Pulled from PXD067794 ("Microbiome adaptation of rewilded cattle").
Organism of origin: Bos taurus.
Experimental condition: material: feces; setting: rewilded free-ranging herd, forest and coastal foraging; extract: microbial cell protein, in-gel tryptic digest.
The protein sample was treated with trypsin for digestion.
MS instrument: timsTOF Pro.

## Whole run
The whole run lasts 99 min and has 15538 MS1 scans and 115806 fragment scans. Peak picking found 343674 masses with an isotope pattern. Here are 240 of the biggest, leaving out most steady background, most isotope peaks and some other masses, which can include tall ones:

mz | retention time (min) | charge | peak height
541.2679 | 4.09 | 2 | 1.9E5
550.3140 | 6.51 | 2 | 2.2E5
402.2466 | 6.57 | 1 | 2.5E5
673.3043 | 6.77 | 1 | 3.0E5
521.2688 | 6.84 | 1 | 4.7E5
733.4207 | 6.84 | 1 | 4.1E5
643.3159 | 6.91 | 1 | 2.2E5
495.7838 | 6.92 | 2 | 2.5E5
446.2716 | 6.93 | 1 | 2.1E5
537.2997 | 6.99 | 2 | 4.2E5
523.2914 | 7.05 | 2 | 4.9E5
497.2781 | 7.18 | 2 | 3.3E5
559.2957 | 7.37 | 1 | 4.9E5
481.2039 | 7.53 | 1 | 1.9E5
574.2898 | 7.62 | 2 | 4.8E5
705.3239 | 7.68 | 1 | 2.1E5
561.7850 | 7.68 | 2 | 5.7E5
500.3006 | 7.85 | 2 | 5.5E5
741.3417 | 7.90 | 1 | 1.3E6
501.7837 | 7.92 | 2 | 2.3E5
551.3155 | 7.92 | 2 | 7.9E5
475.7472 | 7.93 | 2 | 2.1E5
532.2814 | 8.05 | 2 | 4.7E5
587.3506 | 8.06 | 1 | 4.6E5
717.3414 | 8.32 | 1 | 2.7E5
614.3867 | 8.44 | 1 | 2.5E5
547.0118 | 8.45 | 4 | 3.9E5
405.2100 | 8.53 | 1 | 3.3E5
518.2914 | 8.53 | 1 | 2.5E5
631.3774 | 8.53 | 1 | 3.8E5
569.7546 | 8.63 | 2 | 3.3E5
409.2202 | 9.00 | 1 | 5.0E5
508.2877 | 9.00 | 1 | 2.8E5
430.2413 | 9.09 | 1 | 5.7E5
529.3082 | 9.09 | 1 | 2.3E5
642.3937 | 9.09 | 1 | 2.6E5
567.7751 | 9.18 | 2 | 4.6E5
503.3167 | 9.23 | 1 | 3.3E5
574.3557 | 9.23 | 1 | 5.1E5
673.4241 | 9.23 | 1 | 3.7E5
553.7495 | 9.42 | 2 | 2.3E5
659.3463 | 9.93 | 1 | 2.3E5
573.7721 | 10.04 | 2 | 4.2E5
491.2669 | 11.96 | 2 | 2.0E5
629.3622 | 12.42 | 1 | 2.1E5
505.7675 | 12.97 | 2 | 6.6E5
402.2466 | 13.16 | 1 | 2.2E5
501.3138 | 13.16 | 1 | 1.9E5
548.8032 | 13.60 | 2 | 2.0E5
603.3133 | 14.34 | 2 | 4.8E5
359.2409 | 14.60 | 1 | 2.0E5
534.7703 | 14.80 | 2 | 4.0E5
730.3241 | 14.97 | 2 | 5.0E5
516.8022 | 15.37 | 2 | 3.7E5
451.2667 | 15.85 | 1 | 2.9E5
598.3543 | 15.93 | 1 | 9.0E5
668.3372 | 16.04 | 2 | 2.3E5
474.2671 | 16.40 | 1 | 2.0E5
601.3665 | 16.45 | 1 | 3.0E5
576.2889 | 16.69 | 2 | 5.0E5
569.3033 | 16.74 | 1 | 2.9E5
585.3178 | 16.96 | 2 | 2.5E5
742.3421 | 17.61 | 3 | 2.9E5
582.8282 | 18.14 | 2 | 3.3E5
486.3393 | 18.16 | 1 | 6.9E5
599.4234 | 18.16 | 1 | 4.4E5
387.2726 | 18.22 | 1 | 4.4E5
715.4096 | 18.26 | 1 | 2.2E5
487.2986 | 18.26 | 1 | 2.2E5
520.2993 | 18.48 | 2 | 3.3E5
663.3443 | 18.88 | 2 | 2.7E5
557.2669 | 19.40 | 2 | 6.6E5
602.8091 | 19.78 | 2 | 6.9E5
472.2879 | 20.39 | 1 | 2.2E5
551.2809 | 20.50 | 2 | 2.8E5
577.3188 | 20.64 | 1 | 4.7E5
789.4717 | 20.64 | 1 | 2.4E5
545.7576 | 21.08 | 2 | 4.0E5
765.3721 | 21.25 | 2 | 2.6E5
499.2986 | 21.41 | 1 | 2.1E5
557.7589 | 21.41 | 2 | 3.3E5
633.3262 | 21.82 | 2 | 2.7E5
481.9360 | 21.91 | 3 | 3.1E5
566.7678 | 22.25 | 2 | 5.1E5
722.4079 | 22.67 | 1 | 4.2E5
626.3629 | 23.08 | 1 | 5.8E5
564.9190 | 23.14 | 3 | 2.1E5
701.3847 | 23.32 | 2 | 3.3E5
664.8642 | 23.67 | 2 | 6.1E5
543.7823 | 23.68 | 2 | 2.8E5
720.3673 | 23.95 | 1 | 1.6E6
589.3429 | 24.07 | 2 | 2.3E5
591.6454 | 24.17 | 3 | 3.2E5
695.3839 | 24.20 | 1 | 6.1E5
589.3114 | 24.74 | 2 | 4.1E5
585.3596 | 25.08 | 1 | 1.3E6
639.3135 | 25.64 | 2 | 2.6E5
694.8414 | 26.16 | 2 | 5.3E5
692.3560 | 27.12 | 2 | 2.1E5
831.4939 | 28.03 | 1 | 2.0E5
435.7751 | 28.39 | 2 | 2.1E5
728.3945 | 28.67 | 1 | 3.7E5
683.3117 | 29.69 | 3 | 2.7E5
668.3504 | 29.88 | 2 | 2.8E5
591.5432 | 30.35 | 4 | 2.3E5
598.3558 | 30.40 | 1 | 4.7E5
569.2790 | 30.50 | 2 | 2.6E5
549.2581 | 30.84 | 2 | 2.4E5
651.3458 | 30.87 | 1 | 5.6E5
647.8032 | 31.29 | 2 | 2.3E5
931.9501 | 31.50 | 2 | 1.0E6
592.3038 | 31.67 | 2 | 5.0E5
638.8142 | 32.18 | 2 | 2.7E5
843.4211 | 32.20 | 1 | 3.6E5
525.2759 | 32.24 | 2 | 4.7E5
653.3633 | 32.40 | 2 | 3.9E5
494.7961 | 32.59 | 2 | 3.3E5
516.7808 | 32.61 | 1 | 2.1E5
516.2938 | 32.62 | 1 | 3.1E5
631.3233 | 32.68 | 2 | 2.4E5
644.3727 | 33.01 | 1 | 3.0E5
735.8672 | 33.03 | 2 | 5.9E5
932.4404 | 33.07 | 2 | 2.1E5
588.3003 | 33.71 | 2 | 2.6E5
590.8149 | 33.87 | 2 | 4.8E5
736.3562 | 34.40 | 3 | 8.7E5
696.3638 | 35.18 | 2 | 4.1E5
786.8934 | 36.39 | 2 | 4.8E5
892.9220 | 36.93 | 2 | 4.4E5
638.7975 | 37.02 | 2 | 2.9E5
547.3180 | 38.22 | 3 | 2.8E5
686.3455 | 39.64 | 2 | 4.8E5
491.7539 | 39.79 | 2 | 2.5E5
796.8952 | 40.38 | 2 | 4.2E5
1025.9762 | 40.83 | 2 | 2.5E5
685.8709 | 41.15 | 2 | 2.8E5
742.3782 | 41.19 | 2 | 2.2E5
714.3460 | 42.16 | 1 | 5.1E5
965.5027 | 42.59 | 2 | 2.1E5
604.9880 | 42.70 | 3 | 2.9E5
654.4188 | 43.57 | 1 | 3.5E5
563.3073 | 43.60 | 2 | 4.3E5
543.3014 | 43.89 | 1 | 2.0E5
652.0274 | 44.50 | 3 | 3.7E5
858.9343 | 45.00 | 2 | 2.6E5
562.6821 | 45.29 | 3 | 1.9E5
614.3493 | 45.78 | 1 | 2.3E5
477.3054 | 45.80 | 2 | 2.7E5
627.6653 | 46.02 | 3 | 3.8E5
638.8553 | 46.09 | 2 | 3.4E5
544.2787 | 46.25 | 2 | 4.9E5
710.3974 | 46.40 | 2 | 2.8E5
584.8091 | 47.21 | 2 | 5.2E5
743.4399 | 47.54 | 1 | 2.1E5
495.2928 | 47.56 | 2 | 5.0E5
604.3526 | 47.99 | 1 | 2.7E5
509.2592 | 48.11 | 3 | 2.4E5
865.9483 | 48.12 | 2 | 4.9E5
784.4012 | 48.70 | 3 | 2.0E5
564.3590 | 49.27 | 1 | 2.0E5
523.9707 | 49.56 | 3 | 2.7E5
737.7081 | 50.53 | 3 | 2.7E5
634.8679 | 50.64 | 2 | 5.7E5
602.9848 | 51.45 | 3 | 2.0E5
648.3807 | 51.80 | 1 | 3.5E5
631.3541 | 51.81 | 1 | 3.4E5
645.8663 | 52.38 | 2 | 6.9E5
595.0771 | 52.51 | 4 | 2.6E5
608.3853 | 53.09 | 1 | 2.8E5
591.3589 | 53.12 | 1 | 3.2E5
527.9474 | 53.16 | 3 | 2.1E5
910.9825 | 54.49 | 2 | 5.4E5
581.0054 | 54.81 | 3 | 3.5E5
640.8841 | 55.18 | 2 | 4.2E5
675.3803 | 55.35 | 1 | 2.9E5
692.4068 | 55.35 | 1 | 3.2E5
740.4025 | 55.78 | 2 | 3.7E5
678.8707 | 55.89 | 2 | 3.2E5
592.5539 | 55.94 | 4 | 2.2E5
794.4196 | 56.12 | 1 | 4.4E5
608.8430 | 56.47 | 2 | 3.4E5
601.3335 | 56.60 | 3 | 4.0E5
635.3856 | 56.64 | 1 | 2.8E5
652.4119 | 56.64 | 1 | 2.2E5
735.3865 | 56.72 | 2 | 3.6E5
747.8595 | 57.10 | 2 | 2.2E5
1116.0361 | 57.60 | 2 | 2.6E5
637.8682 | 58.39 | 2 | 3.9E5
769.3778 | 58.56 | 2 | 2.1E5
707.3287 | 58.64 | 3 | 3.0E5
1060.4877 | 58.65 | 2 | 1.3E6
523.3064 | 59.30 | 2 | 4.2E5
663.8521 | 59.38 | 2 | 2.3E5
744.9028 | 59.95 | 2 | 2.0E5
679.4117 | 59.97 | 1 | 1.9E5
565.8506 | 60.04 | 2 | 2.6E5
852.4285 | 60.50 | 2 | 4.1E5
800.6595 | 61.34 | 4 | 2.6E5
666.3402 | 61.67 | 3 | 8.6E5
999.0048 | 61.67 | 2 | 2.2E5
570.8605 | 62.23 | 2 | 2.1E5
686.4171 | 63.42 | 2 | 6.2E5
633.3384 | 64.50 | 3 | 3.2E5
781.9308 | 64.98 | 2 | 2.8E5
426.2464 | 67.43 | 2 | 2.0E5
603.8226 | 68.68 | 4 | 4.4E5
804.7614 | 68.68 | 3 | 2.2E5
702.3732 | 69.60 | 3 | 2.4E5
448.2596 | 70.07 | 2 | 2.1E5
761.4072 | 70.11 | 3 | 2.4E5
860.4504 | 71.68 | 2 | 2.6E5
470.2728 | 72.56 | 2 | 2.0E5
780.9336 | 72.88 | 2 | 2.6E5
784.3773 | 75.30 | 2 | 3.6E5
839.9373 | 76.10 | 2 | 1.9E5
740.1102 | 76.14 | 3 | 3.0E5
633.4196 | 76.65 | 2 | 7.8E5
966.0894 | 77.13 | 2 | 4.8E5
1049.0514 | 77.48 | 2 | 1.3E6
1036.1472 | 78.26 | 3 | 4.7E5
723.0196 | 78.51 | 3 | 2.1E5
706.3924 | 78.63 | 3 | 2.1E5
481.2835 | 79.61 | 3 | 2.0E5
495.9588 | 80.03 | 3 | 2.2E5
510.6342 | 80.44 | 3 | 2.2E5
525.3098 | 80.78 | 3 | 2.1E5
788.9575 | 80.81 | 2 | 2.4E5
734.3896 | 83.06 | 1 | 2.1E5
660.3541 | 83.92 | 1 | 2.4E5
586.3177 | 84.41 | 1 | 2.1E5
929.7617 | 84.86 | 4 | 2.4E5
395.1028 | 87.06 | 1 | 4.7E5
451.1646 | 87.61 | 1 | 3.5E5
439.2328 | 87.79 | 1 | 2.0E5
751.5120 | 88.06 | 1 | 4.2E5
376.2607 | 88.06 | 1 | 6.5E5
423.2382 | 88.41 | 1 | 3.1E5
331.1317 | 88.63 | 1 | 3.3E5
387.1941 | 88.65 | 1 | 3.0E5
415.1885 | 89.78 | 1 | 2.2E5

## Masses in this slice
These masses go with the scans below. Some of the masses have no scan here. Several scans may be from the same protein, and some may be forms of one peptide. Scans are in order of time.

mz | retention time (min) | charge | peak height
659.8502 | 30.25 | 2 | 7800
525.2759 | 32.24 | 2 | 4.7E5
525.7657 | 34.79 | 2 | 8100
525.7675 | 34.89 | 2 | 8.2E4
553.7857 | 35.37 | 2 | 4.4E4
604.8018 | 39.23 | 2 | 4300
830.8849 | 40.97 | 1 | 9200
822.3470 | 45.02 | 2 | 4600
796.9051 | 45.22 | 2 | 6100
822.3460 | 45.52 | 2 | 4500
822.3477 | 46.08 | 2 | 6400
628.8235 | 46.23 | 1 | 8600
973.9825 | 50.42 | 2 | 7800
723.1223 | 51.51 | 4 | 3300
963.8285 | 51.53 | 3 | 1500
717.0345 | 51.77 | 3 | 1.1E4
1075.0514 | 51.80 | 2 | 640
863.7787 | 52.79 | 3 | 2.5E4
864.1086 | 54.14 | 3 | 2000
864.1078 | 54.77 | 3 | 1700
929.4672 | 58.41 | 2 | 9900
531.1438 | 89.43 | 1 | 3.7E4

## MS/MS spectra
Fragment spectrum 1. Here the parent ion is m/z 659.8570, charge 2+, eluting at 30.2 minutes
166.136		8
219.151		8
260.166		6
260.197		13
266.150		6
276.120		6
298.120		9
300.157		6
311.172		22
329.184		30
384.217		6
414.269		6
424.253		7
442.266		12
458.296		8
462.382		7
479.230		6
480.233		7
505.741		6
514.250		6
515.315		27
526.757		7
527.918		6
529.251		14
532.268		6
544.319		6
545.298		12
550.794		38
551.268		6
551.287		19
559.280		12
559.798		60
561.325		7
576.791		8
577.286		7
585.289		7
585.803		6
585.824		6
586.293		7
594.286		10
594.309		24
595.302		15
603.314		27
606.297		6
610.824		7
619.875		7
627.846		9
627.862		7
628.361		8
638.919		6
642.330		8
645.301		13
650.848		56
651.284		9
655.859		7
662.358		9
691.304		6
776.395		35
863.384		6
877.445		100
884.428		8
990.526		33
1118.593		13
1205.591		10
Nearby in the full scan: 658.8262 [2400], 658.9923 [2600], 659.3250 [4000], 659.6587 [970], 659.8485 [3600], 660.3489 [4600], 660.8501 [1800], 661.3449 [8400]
Shortlist:
1. ISQLTNM(+15.99)GPTKL	almost certain, 99%
Ions assigned: {"y2": 260.197, "b3-H2O": 311.172, "b3": 329.184, "a4": 414.269, "b4-H2O": 424.253, "b4": 442.266, "y4": 458.296, "y5": 515.315, "y10-H2O^2": 550.794, "y10-NH3^2": 551.287, "y10^2": 559.798, "b11-NH3^2": 585.803, "b11^2": 594.309, "y11^2": 603.314, "prec-H2O^2": 650.848, "y6": 662.358, "y7": 776.395, "y8": 877.445, "y9": 990.526, "y10": 1118.593}

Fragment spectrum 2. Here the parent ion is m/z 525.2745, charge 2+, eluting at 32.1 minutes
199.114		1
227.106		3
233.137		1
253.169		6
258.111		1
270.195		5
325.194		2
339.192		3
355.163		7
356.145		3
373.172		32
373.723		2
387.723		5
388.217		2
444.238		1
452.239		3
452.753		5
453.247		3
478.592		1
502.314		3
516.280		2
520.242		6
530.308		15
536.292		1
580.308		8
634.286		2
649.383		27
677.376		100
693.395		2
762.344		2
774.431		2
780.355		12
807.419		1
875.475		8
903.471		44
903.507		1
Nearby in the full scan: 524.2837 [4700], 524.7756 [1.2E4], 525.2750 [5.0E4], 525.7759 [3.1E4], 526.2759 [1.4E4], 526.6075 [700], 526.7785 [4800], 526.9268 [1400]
Shortlist:
1. IRPYFPEQ	almost certain, 99%
Ions assigned: {"b2-NH3": 253.169, "y2-H2O": 258.111, "b2": 270.195, "b5^2": 339.192, "y3-H2O": 355.163, "y3-NH3": 356.145, "y3": 373.172, "b6^2": 387.723, "b7^2": 452.239, "a4": 502.314, "y4": 520.242, "b4": 530.308, "internal PYFPE": 634.286, "a5": 649.383, "b5": 677.376, "y6-H2O": 762.344, "b6": 774.431, "y6": 780.355, "a7": 875.475, "b7": 903.471}

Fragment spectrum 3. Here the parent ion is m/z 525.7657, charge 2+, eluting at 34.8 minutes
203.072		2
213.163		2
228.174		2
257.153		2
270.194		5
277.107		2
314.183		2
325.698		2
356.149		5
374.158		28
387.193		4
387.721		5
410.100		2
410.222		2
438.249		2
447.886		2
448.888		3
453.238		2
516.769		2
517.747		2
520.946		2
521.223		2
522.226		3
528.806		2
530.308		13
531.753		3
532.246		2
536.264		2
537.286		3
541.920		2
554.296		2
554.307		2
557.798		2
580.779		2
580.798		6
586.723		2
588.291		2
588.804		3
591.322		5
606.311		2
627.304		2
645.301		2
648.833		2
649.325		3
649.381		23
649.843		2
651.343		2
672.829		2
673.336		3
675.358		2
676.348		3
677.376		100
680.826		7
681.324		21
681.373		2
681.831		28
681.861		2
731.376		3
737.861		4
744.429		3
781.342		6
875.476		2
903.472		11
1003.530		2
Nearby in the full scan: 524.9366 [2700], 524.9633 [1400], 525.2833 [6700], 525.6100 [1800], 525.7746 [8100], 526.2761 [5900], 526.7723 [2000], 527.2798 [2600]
Compared with scan 2, the neutral mass is about 0.98 Da heavier. Recurring here: scan 2's b2, b4, b5, b6^2 and b7. Shifted by that mass: scan 2's y3 to 374.158, y4 to 521.223, y6 to 781.342.
Shortlist:
1. IRPYFPEQ(+0.98)	almost certain, 98%
Ions assigned: {"b2": 270.194, "y2": 277.107, "y3-H2O": 356.149, "y3": 374.158, "b6^2": 387.721, "prec-H2O^2": 516.769, "y4": 521.223, "b4": 530.308, "a5": 649.381, "b5": 677.376, "y6": 781.342, "a7": 875.476, "b7": 903.472}

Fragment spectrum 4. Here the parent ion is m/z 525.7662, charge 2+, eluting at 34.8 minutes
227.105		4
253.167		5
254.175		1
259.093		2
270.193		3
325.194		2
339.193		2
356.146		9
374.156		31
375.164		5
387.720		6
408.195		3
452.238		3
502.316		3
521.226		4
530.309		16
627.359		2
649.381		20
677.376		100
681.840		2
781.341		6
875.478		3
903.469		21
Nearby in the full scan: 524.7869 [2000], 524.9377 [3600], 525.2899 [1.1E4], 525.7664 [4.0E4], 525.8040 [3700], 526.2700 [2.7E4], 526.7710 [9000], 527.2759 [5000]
The same precursor as scan 3 and at about the same time. Recurring here: scan 3's b2, b4, b5, b6^2, b7, y3, y4 and y6.
Shortlist:
1. IRPYFPEQ(+0.98)	almost certain, 99%
Ions assigned: {"internal PE": 227.105, "b2-NH3": 253.167, "y2-H2O": 259.093, "b2": 270.193, "b5^2": 339.193, "y3-H2O": 356.146, "y3": 374.156, "b6^2": 387.720, "internal PYF": 408.195, "b7^2": 452.238, "a4": 502.316, "y4": 521.226, "b4": 530.309, "a5": 649.381, "b5": 677.376, "y6": 781.341, "a7": 875.478, "b7": 903.469}

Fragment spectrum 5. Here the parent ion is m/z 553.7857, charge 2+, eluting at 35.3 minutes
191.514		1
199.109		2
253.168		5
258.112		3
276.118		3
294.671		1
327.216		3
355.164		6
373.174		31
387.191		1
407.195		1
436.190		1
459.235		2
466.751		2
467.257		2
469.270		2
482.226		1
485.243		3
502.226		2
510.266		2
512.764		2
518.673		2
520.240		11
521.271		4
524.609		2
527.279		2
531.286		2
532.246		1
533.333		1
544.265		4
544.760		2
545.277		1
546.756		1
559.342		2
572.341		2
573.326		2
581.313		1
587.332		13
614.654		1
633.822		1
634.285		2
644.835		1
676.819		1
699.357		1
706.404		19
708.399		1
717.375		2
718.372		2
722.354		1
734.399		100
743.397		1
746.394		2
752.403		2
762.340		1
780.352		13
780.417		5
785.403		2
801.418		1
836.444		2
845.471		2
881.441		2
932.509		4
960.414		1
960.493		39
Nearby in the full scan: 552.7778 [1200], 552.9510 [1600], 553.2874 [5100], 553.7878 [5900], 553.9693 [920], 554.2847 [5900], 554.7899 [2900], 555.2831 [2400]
Relative to scan 2, this peptide measures about 57.02 Da heavier. Shared peaks include scan 2's y3, y4 and y6. Shifted by that mass: that scan's b2 to 327.216, b4 to 587.332, b5 to 734.399, b7 to 960.493.
Shortlist:
1. (+57.02)-IRPYFPEQ	more likely than not, 70%
Ions assigned: {"y2-H2O": 258.112, "y2": 276.118, "b2": 327.216, "y3-H2O": 355.164, "y3": 373.174, "y4-H2O": 502.226, "y4": 520.240, "prec-NH3^2": 545.277, "b4": 587.332, "internal PYFPE": 634.285, "a5": 706.404, "b5-NH3": 717.375, "b5": 734.399, "y6-H2O": 762.340, "y6": 780.352, "b7": 960.493}

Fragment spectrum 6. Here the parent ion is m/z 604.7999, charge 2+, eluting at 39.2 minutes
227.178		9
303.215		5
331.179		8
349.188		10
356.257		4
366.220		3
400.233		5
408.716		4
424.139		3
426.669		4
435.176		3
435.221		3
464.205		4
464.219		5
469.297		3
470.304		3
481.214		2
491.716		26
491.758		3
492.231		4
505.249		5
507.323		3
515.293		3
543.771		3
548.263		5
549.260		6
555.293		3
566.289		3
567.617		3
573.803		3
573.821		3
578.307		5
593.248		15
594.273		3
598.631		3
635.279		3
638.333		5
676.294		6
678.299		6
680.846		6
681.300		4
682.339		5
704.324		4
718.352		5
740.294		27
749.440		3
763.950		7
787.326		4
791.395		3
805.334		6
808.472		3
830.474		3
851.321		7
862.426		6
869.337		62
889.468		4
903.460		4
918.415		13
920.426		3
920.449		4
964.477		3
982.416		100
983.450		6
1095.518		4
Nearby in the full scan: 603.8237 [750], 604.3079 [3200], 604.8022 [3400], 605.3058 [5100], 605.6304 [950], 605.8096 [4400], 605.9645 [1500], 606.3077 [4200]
Shortlist:
1. LLIEM(+15.99)EDW(+15.99)K	more likely than not, 75%
Ions assigned: {"b2": 227.178, "y2-H2O": 331.179, "y2": 349.188, "y6^2": 435.176, "y3": 464.219, "b4": 469.297, "y7^2": 491.716, "y8^2": 548.263, "y4": 593.248, "y5-CH4SO": 676.294, "y5": 740.294, "y6-H2O": 851.321, "y6": 869.337, "y7": 982.416, "y8": 1095.518}

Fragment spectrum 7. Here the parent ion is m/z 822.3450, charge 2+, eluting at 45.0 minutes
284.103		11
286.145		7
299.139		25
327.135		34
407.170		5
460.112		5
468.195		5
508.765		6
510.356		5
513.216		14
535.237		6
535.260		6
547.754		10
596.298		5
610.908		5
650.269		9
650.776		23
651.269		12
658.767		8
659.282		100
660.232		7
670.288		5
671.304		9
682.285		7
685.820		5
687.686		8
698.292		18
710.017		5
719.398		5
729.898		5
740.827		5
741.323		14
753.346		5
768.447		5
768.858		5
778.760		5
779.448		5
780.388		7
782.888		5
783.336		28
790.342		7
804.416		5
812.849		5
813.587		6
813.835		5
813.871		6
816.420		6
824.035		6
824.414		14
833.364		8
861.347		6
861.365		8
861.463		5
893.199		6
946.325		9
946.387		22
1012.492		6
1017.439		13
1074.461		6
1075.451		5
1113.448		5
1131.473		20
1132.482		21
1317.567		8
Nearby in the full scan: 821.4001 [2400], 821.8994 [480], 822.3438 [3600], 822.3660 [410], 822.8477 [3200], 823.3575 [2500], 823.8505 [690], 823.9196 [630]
Shortlist:
1. YYWGGAYTWDM(+31.99)AK	about even, 50%
2. YYWGGAYTW(+31.99)DMAK	about even, 40%
The fragments leave the site open.
Ions assigned, assuming the first: {"a2": 299.139, "b2": 327.135, "internal YWG": 407.170, "b3": 513.216, "y11-H2O^2": 650.269, "y11-NH3^2": 650.776, "y11^2": 659.282, "y5": 682.285, "b6": 698.292, "y12^2": 740.827, "y6": 783.336, "prec-NH3^2": 813.835, "a7": 833.364, "b7": 861.365, "y7": 946.387, "y8": 1017.439, "y9": 1074.461, "y10-H2O": 1113.448, "y10": 1131.473, "y10 iso1": 1132.482, "y11": 1317.567}

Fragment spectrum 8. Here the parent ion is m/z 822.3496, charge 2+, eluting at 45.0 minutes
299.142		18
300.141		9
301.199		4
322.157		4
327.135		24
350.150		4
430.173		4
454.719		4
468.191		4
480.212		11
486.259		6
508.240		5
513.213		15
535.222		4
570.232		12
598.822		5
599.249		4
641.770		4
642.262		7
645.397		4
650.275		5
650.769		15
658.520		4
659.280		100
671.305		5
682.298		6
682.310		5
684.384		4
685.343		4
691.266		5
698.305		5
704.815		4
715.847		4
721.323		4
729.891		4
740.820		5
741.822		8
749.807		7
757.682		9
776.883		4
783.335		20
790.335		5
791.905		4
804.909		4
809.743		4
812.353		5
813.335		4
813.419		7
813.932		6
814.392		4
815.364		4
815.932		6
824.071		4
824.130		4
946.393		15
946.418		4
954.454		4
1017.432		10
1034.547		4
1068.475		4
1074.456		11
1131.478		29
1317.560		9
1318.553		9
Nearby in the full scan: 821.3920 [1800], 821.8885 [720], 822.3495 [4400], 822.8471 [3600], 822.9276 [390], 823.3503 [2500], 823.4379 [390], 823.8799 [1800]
Shortlist:
1. YYWGGAYTW(+15.99)DM(+15.99)AK	highly likely, 90%
Ions assigned: {"a2": 299.142, "internal YW-CO": 322.157, "b2": 327.135, "internal YW": 350.150, "y4": 480.212, "b3": 513.213, "b4": 570.232, "y11-H2O^2": 650.275, "y11-NH3^2": 650.769, "y11^2": 659.280, "y5": 682.298, "b6": 698.305, "y12^2": 740.820, "y6": 783.335, "prec-H2O^2": 813.335, "y7": 946.393, "y8": 1017.432, "y9": 1074.456, "y10": 1131.478, "y11": 1317.560, "y11 iso1": 1318.553}

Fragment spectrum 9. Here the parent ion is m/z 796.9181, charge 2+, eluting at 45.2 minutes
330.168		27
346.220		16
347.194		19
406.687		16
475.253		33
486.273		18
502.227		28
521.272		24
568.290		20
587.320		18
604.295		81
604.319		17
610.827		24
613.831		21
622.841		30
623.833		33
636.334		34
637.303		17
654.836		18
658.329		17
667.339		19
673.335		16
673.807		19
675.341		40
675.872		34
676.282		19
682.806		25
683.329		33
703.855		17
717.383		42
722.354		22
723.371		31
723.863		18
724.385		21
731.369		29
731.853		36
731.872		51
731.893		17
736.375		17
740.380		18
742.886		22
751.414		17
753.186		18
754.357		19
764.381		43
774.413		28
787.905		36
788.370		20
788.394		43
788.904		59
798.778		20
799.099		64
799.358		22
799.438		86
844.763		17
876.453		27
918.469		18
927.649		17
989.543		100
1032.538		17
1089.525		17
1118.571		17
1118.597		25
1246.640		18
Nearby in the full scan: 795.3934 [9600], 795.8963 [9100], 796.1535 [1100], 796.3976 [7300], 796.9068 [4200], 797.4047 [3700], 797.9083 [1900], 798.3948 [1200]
Shortlist:
1. YKGTAGNALIEGASQL	highly likely, 85%
Ions assigned: {"y3-NH3": 330.168, "y3": 347.194, "y5": 475.253, "b10-H2O^2": 486.273, "b5": 521.272, "y6": 604.295, "b13^2": 623.833, "b14-H2O^2": 658.329, "b14^2": 667.339, "y7": 717.383, "b15-H2O^2": 722.354, "b15^2": 731.369, "b15^2 iso1": 731.872, "prec-H2O^2": 787.905, "prec-NH3^2": 788.394, "b9": 876.453, "b10": 989.543, "b11": 1118.571, "b13": 1246.640}

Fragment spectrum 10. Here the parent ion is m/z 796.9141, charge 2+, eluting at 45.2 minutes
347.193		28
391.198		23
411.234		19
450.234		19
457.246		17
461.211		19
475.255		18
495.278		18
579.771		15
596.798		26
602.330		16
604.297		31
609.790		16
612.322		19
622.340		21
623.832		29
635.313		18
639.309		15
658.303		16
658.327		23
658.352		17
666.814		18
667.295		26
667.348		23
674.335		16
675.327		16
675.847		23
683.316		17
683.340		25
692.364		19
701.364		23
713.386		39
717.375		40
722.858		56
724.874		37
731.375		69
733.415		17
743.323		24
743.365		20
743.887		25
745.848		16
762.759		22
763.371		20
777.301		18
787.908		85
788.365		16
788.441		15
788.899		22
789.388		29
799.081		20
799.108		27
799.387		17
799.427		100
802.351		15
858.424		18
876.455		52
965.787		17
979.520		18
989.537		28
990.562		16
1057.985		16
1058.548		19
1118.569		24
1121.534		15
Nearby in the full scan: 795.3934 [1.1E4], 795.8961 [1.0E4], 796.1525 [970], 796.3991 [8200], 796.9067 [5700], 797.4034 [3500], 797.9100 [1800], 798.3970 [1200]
The same precursor as scan 9 and at about the same time. The peaks in common include scan 9's b11, b13^2, b14^2, b15^2, y3, y5, y6 and y7.
Shortlist:
1. YKGTAGNALIEGASQL	almost certain, 99%
Ions assigned: {"y3": 347.193, "b4": 450.234, "y5-H2O": 457.246, "y5": 475.255, "b10^2": 495.278, "y6": 604.297, "b13^2": 623.832, "b14-H2O^2": 658.327, "b14^2": 667.348, "b7-H2O": 674.335, "y7": 717.375, "b15-NH3^2": 722.858, "b15^2": 731.375, "b8": 763.371, "prec-H2O^2": 787.908, "b9": 876.455, "b10": 989.537, "b11": 1118.569}

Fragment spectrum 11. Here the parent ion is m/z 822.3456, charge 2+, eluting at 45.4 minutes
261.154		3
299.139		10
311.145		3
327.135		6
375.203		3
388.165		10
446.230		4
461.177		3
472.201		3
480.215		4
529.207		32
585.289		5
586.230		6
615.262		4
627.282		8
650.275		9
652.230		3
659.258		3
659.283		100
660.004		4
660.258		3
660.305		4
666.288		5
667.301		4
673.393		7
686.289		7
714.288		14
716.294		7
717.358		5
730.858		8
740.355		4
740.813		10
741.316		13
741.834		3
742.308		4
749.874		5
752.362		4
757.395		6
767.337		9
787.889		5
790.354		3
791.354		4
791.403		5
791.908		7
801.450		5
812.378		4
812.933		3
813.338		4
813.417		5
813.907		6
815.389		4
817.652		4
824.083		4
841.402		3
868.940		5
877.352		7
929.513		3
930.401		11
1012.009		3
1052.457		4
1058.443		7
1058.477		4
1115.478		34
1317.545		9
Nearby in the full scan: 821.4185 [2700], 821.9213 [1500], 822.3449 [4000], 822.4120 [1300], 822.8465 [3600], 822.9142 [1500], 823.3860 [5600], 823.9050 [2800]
Same precursor as scan 8 and at about the same time. A modification may sit on another residue here, which would move the fragments between the two sites. The peaks in common include that scan's b2, y4, y11, y11^2 and y12^2.
Shortlist:
1. YYW(+15.99)GGAYTWDM(+15.99)AK	highly likely, 85%
2. YYW(+15.99)GGAYTW(+15.99)DMAK	less likely, 5%
The fragments leave the site open.
Ions assigned, assuming the first: {"a2": 299.139, "b2": 327.135, "y4": 480.215, "b3": 529.207, "b4": 586.230, "y11-CH4SO^2": 627.282, "y11-H2O^2": 650.275, "y11^2": 659.283, "y5": 666.288, "a6": 686.289, "b6": 714.288, "y12^2": 740.813, "y12^2 iso1": 741.316, "y6": 767.337, "prec-H2O^2": 813.338, "b7": 877.352, "y7": 930.401, "y9": 1058.477, "y10": 1115.478, "y11": 1317.545}

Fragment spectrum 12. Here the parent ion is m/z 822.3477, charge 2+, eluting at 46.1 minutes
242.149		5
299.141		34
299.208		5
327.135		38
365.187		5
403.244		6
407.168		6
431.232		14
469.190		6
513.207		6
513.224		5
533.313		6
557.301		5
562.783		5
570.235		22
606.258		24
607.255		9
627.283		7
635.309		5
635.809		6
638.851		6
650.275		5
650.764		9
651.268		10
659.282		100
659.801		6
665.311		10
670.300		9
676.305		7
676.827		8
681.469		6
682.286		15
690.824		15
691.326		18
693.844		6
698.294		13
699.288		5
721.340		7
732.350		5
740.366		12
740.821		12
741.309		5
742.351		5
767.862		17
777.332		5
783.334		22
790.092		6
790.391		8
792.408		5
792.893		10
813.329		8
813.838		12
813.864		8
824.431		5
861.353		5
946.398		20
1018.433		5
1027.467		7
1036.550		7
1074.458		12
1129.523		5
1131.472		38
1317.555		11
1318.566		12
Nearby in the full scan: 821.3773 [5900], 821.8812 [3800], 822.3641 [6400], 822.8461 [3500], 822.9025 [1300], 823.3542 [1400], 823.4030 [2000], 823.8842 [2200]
Same precursor as scan 8. Recurring here: that scan's y5, y6, y7, y9, y10, y11, y11^2 and y12^2.
Shortlist:
1. YYWGGAYTW(+15.99)DM(+15.99)AK	more likely than not, 75%
Ions assigned: {"a2": 299.141, "b2": 327.135, "y3": 365.187, "internal YWG": 407.168, "b3": 513.207, "b4": 570.235, "y11-CH4SO^2": 627.283, "y11-H2O^2": 650.275, "y11-NH3^2": 650.764, "y11-NH3^2 iso1": 651.268, "y11^2": 659.282, "a6": 670.300, "y5": 682.286, "b6": 698.294, "y12^2": 740.821, "y6": 783.334, "prec-NH3^2": 813.838, "b7": 861.353, "y7": 946.398, "y9": 1074.458, "y10": 1131.472, "y11": 1317.555, "y11 iso1": 1318.566}

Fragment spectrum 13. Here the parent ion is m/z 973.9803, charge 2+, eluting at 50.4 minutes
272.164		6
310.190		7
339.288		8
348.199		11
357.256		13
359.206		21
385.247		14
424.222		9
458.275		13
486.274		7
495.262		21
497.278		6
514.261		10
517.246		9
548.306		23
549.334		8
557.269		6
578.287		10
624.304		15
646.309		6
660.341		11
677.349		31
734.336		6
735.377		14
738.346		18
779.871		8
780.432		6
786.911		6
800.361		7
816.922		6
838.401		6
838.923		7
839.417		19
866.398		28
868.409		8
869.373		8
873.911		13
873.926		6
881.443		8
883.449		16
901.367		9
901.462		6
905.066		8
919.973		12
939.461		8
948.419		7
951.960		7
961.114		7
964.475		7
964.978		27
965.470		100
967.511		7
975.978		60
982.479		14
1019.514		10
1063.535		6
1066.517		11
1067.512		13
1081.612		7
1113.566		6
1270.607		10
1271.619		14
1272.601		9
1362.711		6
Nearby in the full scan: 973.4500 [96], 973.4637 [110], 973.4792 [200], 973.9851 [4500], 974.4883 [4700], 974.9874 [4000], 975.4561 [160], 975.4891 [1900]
Shortlist:
1. VTALYEGFTVQNEANKY	almost certain, 99%
Ions assigned: {"b3": 272.164, "b4": 385.247, "y3": 424.222, "y4": 495.262, "b5": 548.306, "y5": 624.304, "b6": 677.349, "y6": 738.346, "y14^2": 838.401, "y7": 866.398, "y15^2": 873.926, "b8": 881.443, "b16^2": 883.449, "b9-H2O": 964.475, "prec-H2O^2": 964.978, "y8": 965.470, "b9": 982.479, "b10-H2O": 1063.535, "y9": 1066.517, "y9 iso1": 1067.512, "y11": 1270.607, "y11 iso1": 1271.619}

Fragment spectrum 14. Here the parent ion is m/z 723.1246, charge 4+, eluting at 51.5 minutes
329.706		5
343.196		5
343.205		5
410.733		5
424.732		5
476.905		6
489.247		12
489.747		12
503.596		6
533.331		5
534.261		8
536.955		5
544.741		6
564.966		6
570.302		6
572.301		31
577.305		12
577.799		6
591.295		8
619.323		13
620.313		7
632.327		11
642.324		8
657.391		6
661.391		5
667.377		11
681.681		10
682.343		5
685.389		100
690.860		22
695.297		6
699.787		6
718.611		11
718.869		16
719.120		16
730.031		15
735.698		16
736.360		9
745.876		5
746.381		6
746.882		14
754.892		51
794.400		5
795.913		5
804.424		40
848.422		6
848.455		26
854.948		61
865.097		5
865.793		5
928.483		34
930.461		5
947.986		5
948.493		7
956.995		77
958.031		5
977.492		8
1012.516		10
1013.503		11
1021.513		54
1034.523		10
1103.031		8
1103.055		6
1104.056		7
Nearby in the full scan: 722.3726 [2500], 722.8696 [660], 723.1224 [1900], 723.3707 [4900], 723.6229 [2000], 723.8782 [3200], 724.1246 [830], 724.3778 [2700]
Shortlist:
1. GDKVTALYEGFTVQNEANKYQLSVSK	highly likely, 90%
Ions assigned: {"b7^2": 343.196, "b8^2": 424.732, "b9^2": 489.247, "b9^2 iso1": 489.747, "y13^3": 503.596, "y5": 533.331, "y15^3": 570.302, "b6": 572.301, "b11^2": 591.295, "y16^3": 619.323, "a7": 657.391, "y6": 661.391, "b7-H2O": 667.377, "b13-H2O^2": 682.343, "b7": 685.389, "y12^2": 690.860, "prec-H2O^4": 718.611, "prec-NH3^4": 718.869, "prec-NH3^4 iso1": 719.120, "y19^3": 735.698, "y13-H2O^2": 745.876, "b14-H2O^2": 746.381, "b14-NH3^2": 746.882, "y13^2": 754.892, "y14-NH3^2": 795.913, "y14^2": 804.424, "b8": 848.455, "y15^2": 854.948, "y16^2": 928.483, "y17-H2O^2": 947.986, "y17-NH3^2": 948.493, "y17^2": 956.995, "b9": 977.492, "y18-H2O^2": 1012.516, "y18^2": 1021.513, "b10": 1034.523, "y19^2": 1103.055}

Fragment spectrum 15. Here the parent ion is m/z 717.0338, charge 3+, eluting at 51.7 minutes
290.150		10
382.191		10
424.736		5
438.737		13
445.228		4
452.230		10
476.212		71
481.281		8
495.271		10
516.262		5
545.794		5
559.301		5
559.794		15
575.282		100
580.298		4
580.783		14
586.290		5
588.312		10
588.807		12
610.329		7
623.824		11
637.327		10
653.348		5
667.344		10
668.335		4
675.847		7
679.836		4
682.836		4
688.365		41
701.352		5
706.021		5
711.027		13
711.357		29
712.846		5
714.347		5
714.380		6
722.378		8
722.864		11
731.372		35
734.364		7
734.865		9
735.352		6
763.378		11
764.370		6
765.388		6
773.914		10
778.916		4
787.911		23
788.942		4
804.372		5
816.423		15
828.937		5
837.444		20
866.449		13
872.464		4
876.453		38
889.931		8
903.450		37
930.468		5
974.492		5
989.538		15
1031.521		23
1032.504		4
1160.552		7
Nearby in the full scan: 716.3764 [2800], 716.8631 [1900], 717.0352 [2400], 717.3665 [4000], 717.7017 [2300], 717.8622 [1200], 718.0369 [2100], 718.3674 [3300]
Relative to scan 9, the neutral mass is about 556.26 Da heavier. The peaks in common include scan 9's b9, b10, b13^2, b14^2 and b15^2. Moved by the same mass: scan 9's y3 to 903.450 (y8 here), y5 to 1031.521 (y10 here), y6 to 1160.552 (y11 here).
Shortlist:
1. YKGTAGNALIEGASQLVGEN(+0.98)R	highly likely, 95%
Ions assigned: {"y2": 290.150, "b8^2": 382.191, "b9^2": 438.737, "y8^2": 452.230, "y4": 476.212, "b10^2": 495.271, "y10^2": 516.262, "b11^2": 559.794, "y5": 575.282, "y11^2": 580.783, "b12^2": 588.312, "b13^2": 623.824, "y12^2": 637.327, "b14^2": 667.344, "y6": 688.365, "prec-H2O^3": 711.027, "prec-NH3^3": 711.357, "b15-H2O^2": 722.378, "b15-NH3^2": 722.864, "b15^2": 731.372, "b8": 763.378, "b16-H2O^2": 778.916, "b16^2": 787.911, "y7": 816.423, "b17-NH3^2": 828.937, "b17^2": 837.444, "b9": 876.453, "y8": 903.450, "b19^2": 930.468, "y9": 974.492, "b10": 989.538, "y10": 1031.521, "y11": 1160.552}

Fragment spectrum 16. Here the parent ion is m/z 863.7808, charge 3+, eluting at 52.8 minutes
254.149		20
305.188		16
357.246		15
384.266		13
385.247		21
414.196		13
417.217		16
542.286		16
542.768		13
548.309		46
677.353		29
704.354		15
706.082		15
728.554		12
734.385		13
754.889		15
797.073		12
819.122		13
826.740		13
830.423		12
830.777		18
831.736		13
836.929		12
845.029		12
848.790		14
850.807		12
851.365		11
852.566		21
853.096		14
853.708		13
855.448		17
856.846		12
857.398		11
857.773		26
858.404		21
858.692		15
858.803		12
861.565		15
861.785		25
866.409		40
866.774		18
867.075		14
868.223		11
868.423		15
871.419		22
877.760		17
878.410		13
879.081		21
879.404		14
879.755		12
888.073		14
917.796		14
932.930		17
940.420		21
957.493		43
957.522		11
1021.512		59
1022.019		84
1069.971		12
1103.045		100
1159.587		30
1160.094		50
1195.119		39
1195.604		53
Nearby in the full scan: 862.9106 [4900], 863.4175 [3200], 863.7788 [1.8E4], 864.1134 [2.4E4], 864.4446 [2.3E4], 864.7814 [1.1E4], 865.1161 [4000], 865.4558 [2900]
Against scan 14, this peptide measures about 300.15 Da lighter. The peaks in common include scan 14's y13^2, y18^2 and y19^2. Moved by the same mass: scan 14's b7 to 385.247 (b4 here), b8 to 548.309 (b5 here), b9 to 677.353 (b6 here), b10 to 734.385 (b7 here).
Shortlist:
1. VTALYEGFTVQNEANKYQLSVSK	highly likely, 90%
Ions assigned: {"b3-H2O": 254.149, "b4": 385.247, "b5": 548.309, "b6": 677.353, "b7": 734.385, "y13^2": 754.889, "y21^3": 797.073, "prec-H2O^3": 857.773, "y18^2": 1021.512, "y18^2 iso1": 1022.019, "y19^2": 1103.045, "y20^2": 1159.587, "y20^2 iso1": 1160.094, "y21^2": 1195.119}

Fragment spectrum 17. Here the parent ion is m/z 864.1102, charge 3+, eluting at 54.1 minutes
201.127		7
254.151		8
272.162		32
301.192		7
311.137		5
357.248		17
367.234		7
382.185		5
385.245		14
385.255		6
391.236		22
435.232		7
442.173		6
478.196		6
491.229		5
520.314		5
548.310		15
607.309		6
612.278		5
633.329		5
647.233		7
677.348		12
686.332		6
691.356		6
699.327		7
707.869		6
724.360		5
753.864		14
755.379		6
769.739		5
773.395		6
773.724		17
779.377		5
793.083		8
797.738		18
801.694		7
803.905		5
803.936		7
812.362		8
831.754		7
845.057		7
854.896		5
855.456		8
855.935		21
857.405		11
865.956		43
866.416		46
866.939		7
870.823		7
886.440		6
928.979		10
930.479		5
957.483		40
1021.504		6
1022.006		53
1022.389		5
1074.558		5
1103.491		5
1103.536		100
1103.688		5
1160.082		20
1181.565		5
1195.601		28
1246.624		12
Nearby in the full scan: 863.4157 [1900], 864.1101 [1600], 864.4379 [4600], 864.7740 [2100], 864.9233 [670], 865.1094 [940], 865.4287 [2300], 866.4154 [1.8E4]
Shortlist:
1. VTALYEGFTVQNEANKYQ(+0.98)LSVSK	less likely, 35%
2. VTALYEGFTVQNEAN(+0.98)KYQLSVSK	less likely, 25%
3. VTALYEGFTVQN(+0.98)EANKYQLSVSK	less likely, 20%
4. VTALYEGFTVQ(+0.98)NEANKYQLSVSK	less likely, 5%
The fragments leave the site open.
Ions assigned, assuming the first: {"b2": 201.127, "b3-H2O": 254.151, "b3": 272.162, "a4": 357.248, "b4-H2O": 367.234, "b4": 385.245, "a5": 520.314, "b5": 548.310, "b6": 677.348, "y12^2": 691.356, "y13^2": 755.379, "y20^3": 773.724, "y16^2": 928.979, "y17^2": 957.483, "y18^2": 1022.006, "y19^2": 1103.536, "y20^2": 1160.082, "y21^2": 1195.601}

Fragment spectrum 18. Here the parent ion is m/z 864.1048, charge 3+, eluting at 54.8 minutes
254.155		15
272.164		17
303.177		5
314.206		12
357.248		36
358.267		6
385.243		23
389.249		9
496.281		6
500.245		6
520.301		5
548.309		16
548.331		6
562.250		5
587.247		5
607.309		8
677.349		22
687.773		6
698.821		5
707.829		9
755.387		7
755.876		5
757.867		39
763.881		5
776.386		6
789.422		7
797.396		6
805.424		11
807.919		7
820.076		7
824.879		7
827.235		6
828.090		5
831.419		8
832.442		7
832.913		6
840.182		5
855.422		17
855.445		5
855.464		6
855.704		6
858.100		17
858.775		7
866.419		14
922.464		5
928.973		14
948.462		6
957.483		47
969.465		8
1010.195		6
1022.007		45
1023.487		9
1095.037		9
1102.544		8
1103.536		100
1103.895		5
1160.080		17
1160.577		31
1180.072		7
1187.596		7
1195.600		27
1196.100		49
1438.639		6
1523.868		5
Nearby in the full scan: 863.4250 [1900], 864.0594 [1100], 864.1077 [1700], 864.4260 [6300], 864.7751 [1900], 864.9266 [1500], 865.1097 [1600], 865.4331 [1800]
Shortlist:
1. VTALYEGFTVQNEANKYQ(+0.98)LSVSK	less likely, 30%
2. VTALYEGFTVQ(+0.98)NEANKYQLSVSK	less likely, 25%
3. VTALYEGFTVQN(+0.98)EANKYQLSVSK	less likely, 20%
4. VTALYEGFTVQNEAN(+0.98)KYQLSVSK	less likely, 15%
The fragments leave the site open.
Ions assigned, assuming the first: {"b3": 272.164, "a4": 357.248, "b4": 385.243, "b5": 548.309, "b6": 677.349, "y13^2": 755.387, "y21^3": 797.396, "y15^2": 855.445, "prec-H2O^3": 858.100, "y16^2": 928.973, "y17^2": 957.483, "y18^2": 1022.007, "y19-NH3^2": 1095.037, "y19^2": 1103.536, "y20^2": 1160.080, "y20^2 iso1": 1160.577, "y21^2": 1195.600, "y21^2 iso1": 1196.100}

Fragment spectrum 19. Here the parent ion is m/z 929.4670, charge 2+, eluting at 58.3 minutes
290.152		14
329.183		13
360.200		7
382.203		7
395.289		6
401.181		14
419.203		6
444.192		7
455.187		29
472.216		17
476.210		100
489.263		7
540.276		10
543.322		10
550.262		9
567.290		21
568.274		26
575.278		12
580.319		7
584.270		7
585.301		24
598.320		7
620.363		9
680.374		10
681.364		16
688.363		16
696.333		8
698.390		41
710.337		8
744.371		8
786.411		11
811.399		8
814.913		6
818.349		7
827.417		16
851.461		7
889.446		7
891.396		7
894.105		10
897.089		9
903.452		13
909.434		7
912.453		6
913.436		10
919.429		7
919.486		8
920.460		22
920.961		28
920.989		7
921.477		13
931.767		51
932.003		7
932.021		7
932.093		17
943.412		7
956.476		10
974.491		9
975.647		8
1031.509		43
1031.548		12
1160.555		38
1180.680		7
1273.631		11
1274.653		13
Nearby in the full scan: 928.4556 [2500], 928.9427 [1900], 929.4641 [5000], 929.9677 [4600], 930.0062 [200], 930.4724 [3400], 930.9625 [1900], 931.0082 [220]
Relative to scan 15, this peptide measures about 291.16 Da lighter. Shared peaks include that scan's y4, y5, y6, y8, y9, y10 and y11. Moved by the same mass: that scan's b8 to 472.216 (b6 here), b9 to 585.301 (b7 here), b10 to 698.390 (b8 here).
Shortlist:
1. GTAGNALIEGASQLVGEN(+0.98)R	highly likely, 95%
Ions assigned: {"internal SQL": 329.183, "b5": 401.181, "b6-NH3": 455.187, "b6": 472.216, "y4": 476.210, "b7-H2O": 567.290, "b7-NH3": 568.274, "y5": 575.278, "b7": 585.301, "b8-H2O": 680.374, "b8-NH3": 681.364, "y6": 688.363, "b8": 698.390, "y15^2": 786.411, "y16^2": 814.913, "b9": 827.417, "y8": 903.452, "prec-H2O^2": 920.460, "prec-NH3^2": 920.961, "y9-H2O": 956.476, "y9": 974.491, "y10": 1031.509, "y11": 1160.555, "y12": 1273.631}

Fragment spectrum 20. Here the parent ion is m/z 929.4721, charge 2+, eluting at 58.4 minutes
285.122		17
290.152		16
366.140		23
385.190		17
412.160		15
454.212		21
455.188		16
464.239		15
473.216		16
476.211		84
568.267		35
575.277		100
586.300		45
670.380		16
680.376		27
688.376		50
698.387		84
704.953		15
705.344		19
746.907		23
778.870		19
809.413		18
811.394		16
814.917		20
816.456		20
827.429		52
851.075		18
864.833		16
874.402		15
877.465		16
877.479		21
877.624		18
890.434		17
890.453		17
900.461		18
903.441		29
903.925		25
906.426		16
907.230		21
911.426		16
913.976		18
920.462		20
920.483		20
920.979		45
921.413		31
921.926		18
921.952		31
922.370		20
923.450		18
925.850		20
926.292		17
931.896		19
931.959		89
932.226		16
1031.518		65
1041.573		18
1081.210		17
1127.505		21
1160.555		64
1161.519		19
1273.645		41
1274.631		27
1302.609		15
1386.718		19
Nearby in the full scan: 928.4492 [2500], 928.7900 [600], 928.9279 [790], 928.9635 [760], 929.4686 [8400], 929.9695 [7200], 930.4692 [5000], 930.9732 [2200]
Same precursor as scan 19 and at about the same time. Recurring here: that scan's y4, y5, y6, y8, y10, y11, y12 and y16^2.
Shortlist:
1. GTAGNALIEGASQLVGEN(+0.98)R	highly likely, 95%
Ions assigned: {"b6-H2O": 454.212, "b6-NH3": 455.188, "y4": 476.211, "b7-NH3": 568.267, "y5": 575.277, "b8-H2O": 680.376, "y6": 688.376, "b8": 698.387, "b9-H2O": 809.413, "y16^2": 814.917, "b9": 827.429, "y8": 903.441, "prec-H2O^2": 920.462, "y10": 1031.518, "y11": 1160.555, "y12": 1273.645, "y13": 1386.718}

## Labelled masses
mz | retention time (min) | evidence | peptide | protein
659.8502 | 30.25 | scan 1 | ISQLTNM(+15.99)GPTKL | FGB
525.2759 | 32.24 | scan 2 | IRPYFPEQ | FGB
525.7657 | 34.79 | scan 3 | IRPYFPEQ(+0.98) | FGB
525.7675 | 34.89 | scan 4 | IRPYFPEQ(+0.98) | FGB
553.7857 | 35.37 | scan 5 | (+57.02)-IRPYFPEQ (uncertain) | FGB, if the peptide is right
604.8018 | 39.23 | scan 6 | LLIEM(+15.99)EDW(+15.99)K (uncertain) | FGB, if the peptide is right
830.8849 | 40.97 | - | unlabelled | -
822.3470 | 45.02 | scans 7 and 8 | YYWGGAYTW(+15.99)DM(+15.99)AK | FGB
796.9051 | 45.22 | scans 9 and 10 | YKGTAGNALIEGASQL | FGB
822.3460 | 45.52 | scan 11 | YYW(+15.99)GGAYTWDM(+15.99)AK (site uncertain) | FGB
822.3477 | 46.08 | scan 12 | YYWGGAYTW(+15.99)DM(+15.99)AK (uncertain) | FGB, if the peptide is right
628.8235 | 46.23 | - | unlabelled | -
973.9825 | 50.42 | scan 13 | VTALYEGFTVQNEANKY | FGB
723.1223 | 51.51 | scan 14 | GDKVTALYEGFTVQNEANKYQLSVSK | FGB
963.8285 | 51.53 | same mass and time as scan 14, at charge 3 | GDKVTALYEGFTVQNEANKYQLSVSK | FGB
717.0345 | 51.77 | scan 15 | YKGTAGNALIEGASQLVGEN(+0.98)R | FGB
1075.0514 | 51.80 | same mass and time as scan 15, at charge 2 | YKGTAGNALIEGASQLVGEN(+0.98)R | FGB
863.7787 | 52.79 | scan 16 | VTALYEGFTVQNEANKYQLSVSK | FGB
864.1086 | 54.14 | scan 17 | VTALYEGFTVQNEANKYQ(+0.98)LSVSK (site uncertain) | FGB
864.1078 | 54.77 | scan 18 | VTALYEGFTVQNEANKYQ(+0.98)LSVSK (site uncertain) | FGB
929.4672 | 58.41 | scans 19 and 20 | GTAGNALIEGASQLVGEN(+0.98)R | FGB
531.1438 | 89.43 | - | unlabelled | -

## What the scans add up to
- Scans 1, 2, 3, 4, 7, 8, 9, 10, 11, 13, 14, 15, 16, 17, 18, 19 and 20: 9 peptides of Fibrinogen beta chain (FGB, P02676). These scans cover residues 306-317, 326-372, 423-435 and 461-468 of its 468 residues. Scans 5, 6 and 12 may belong here too.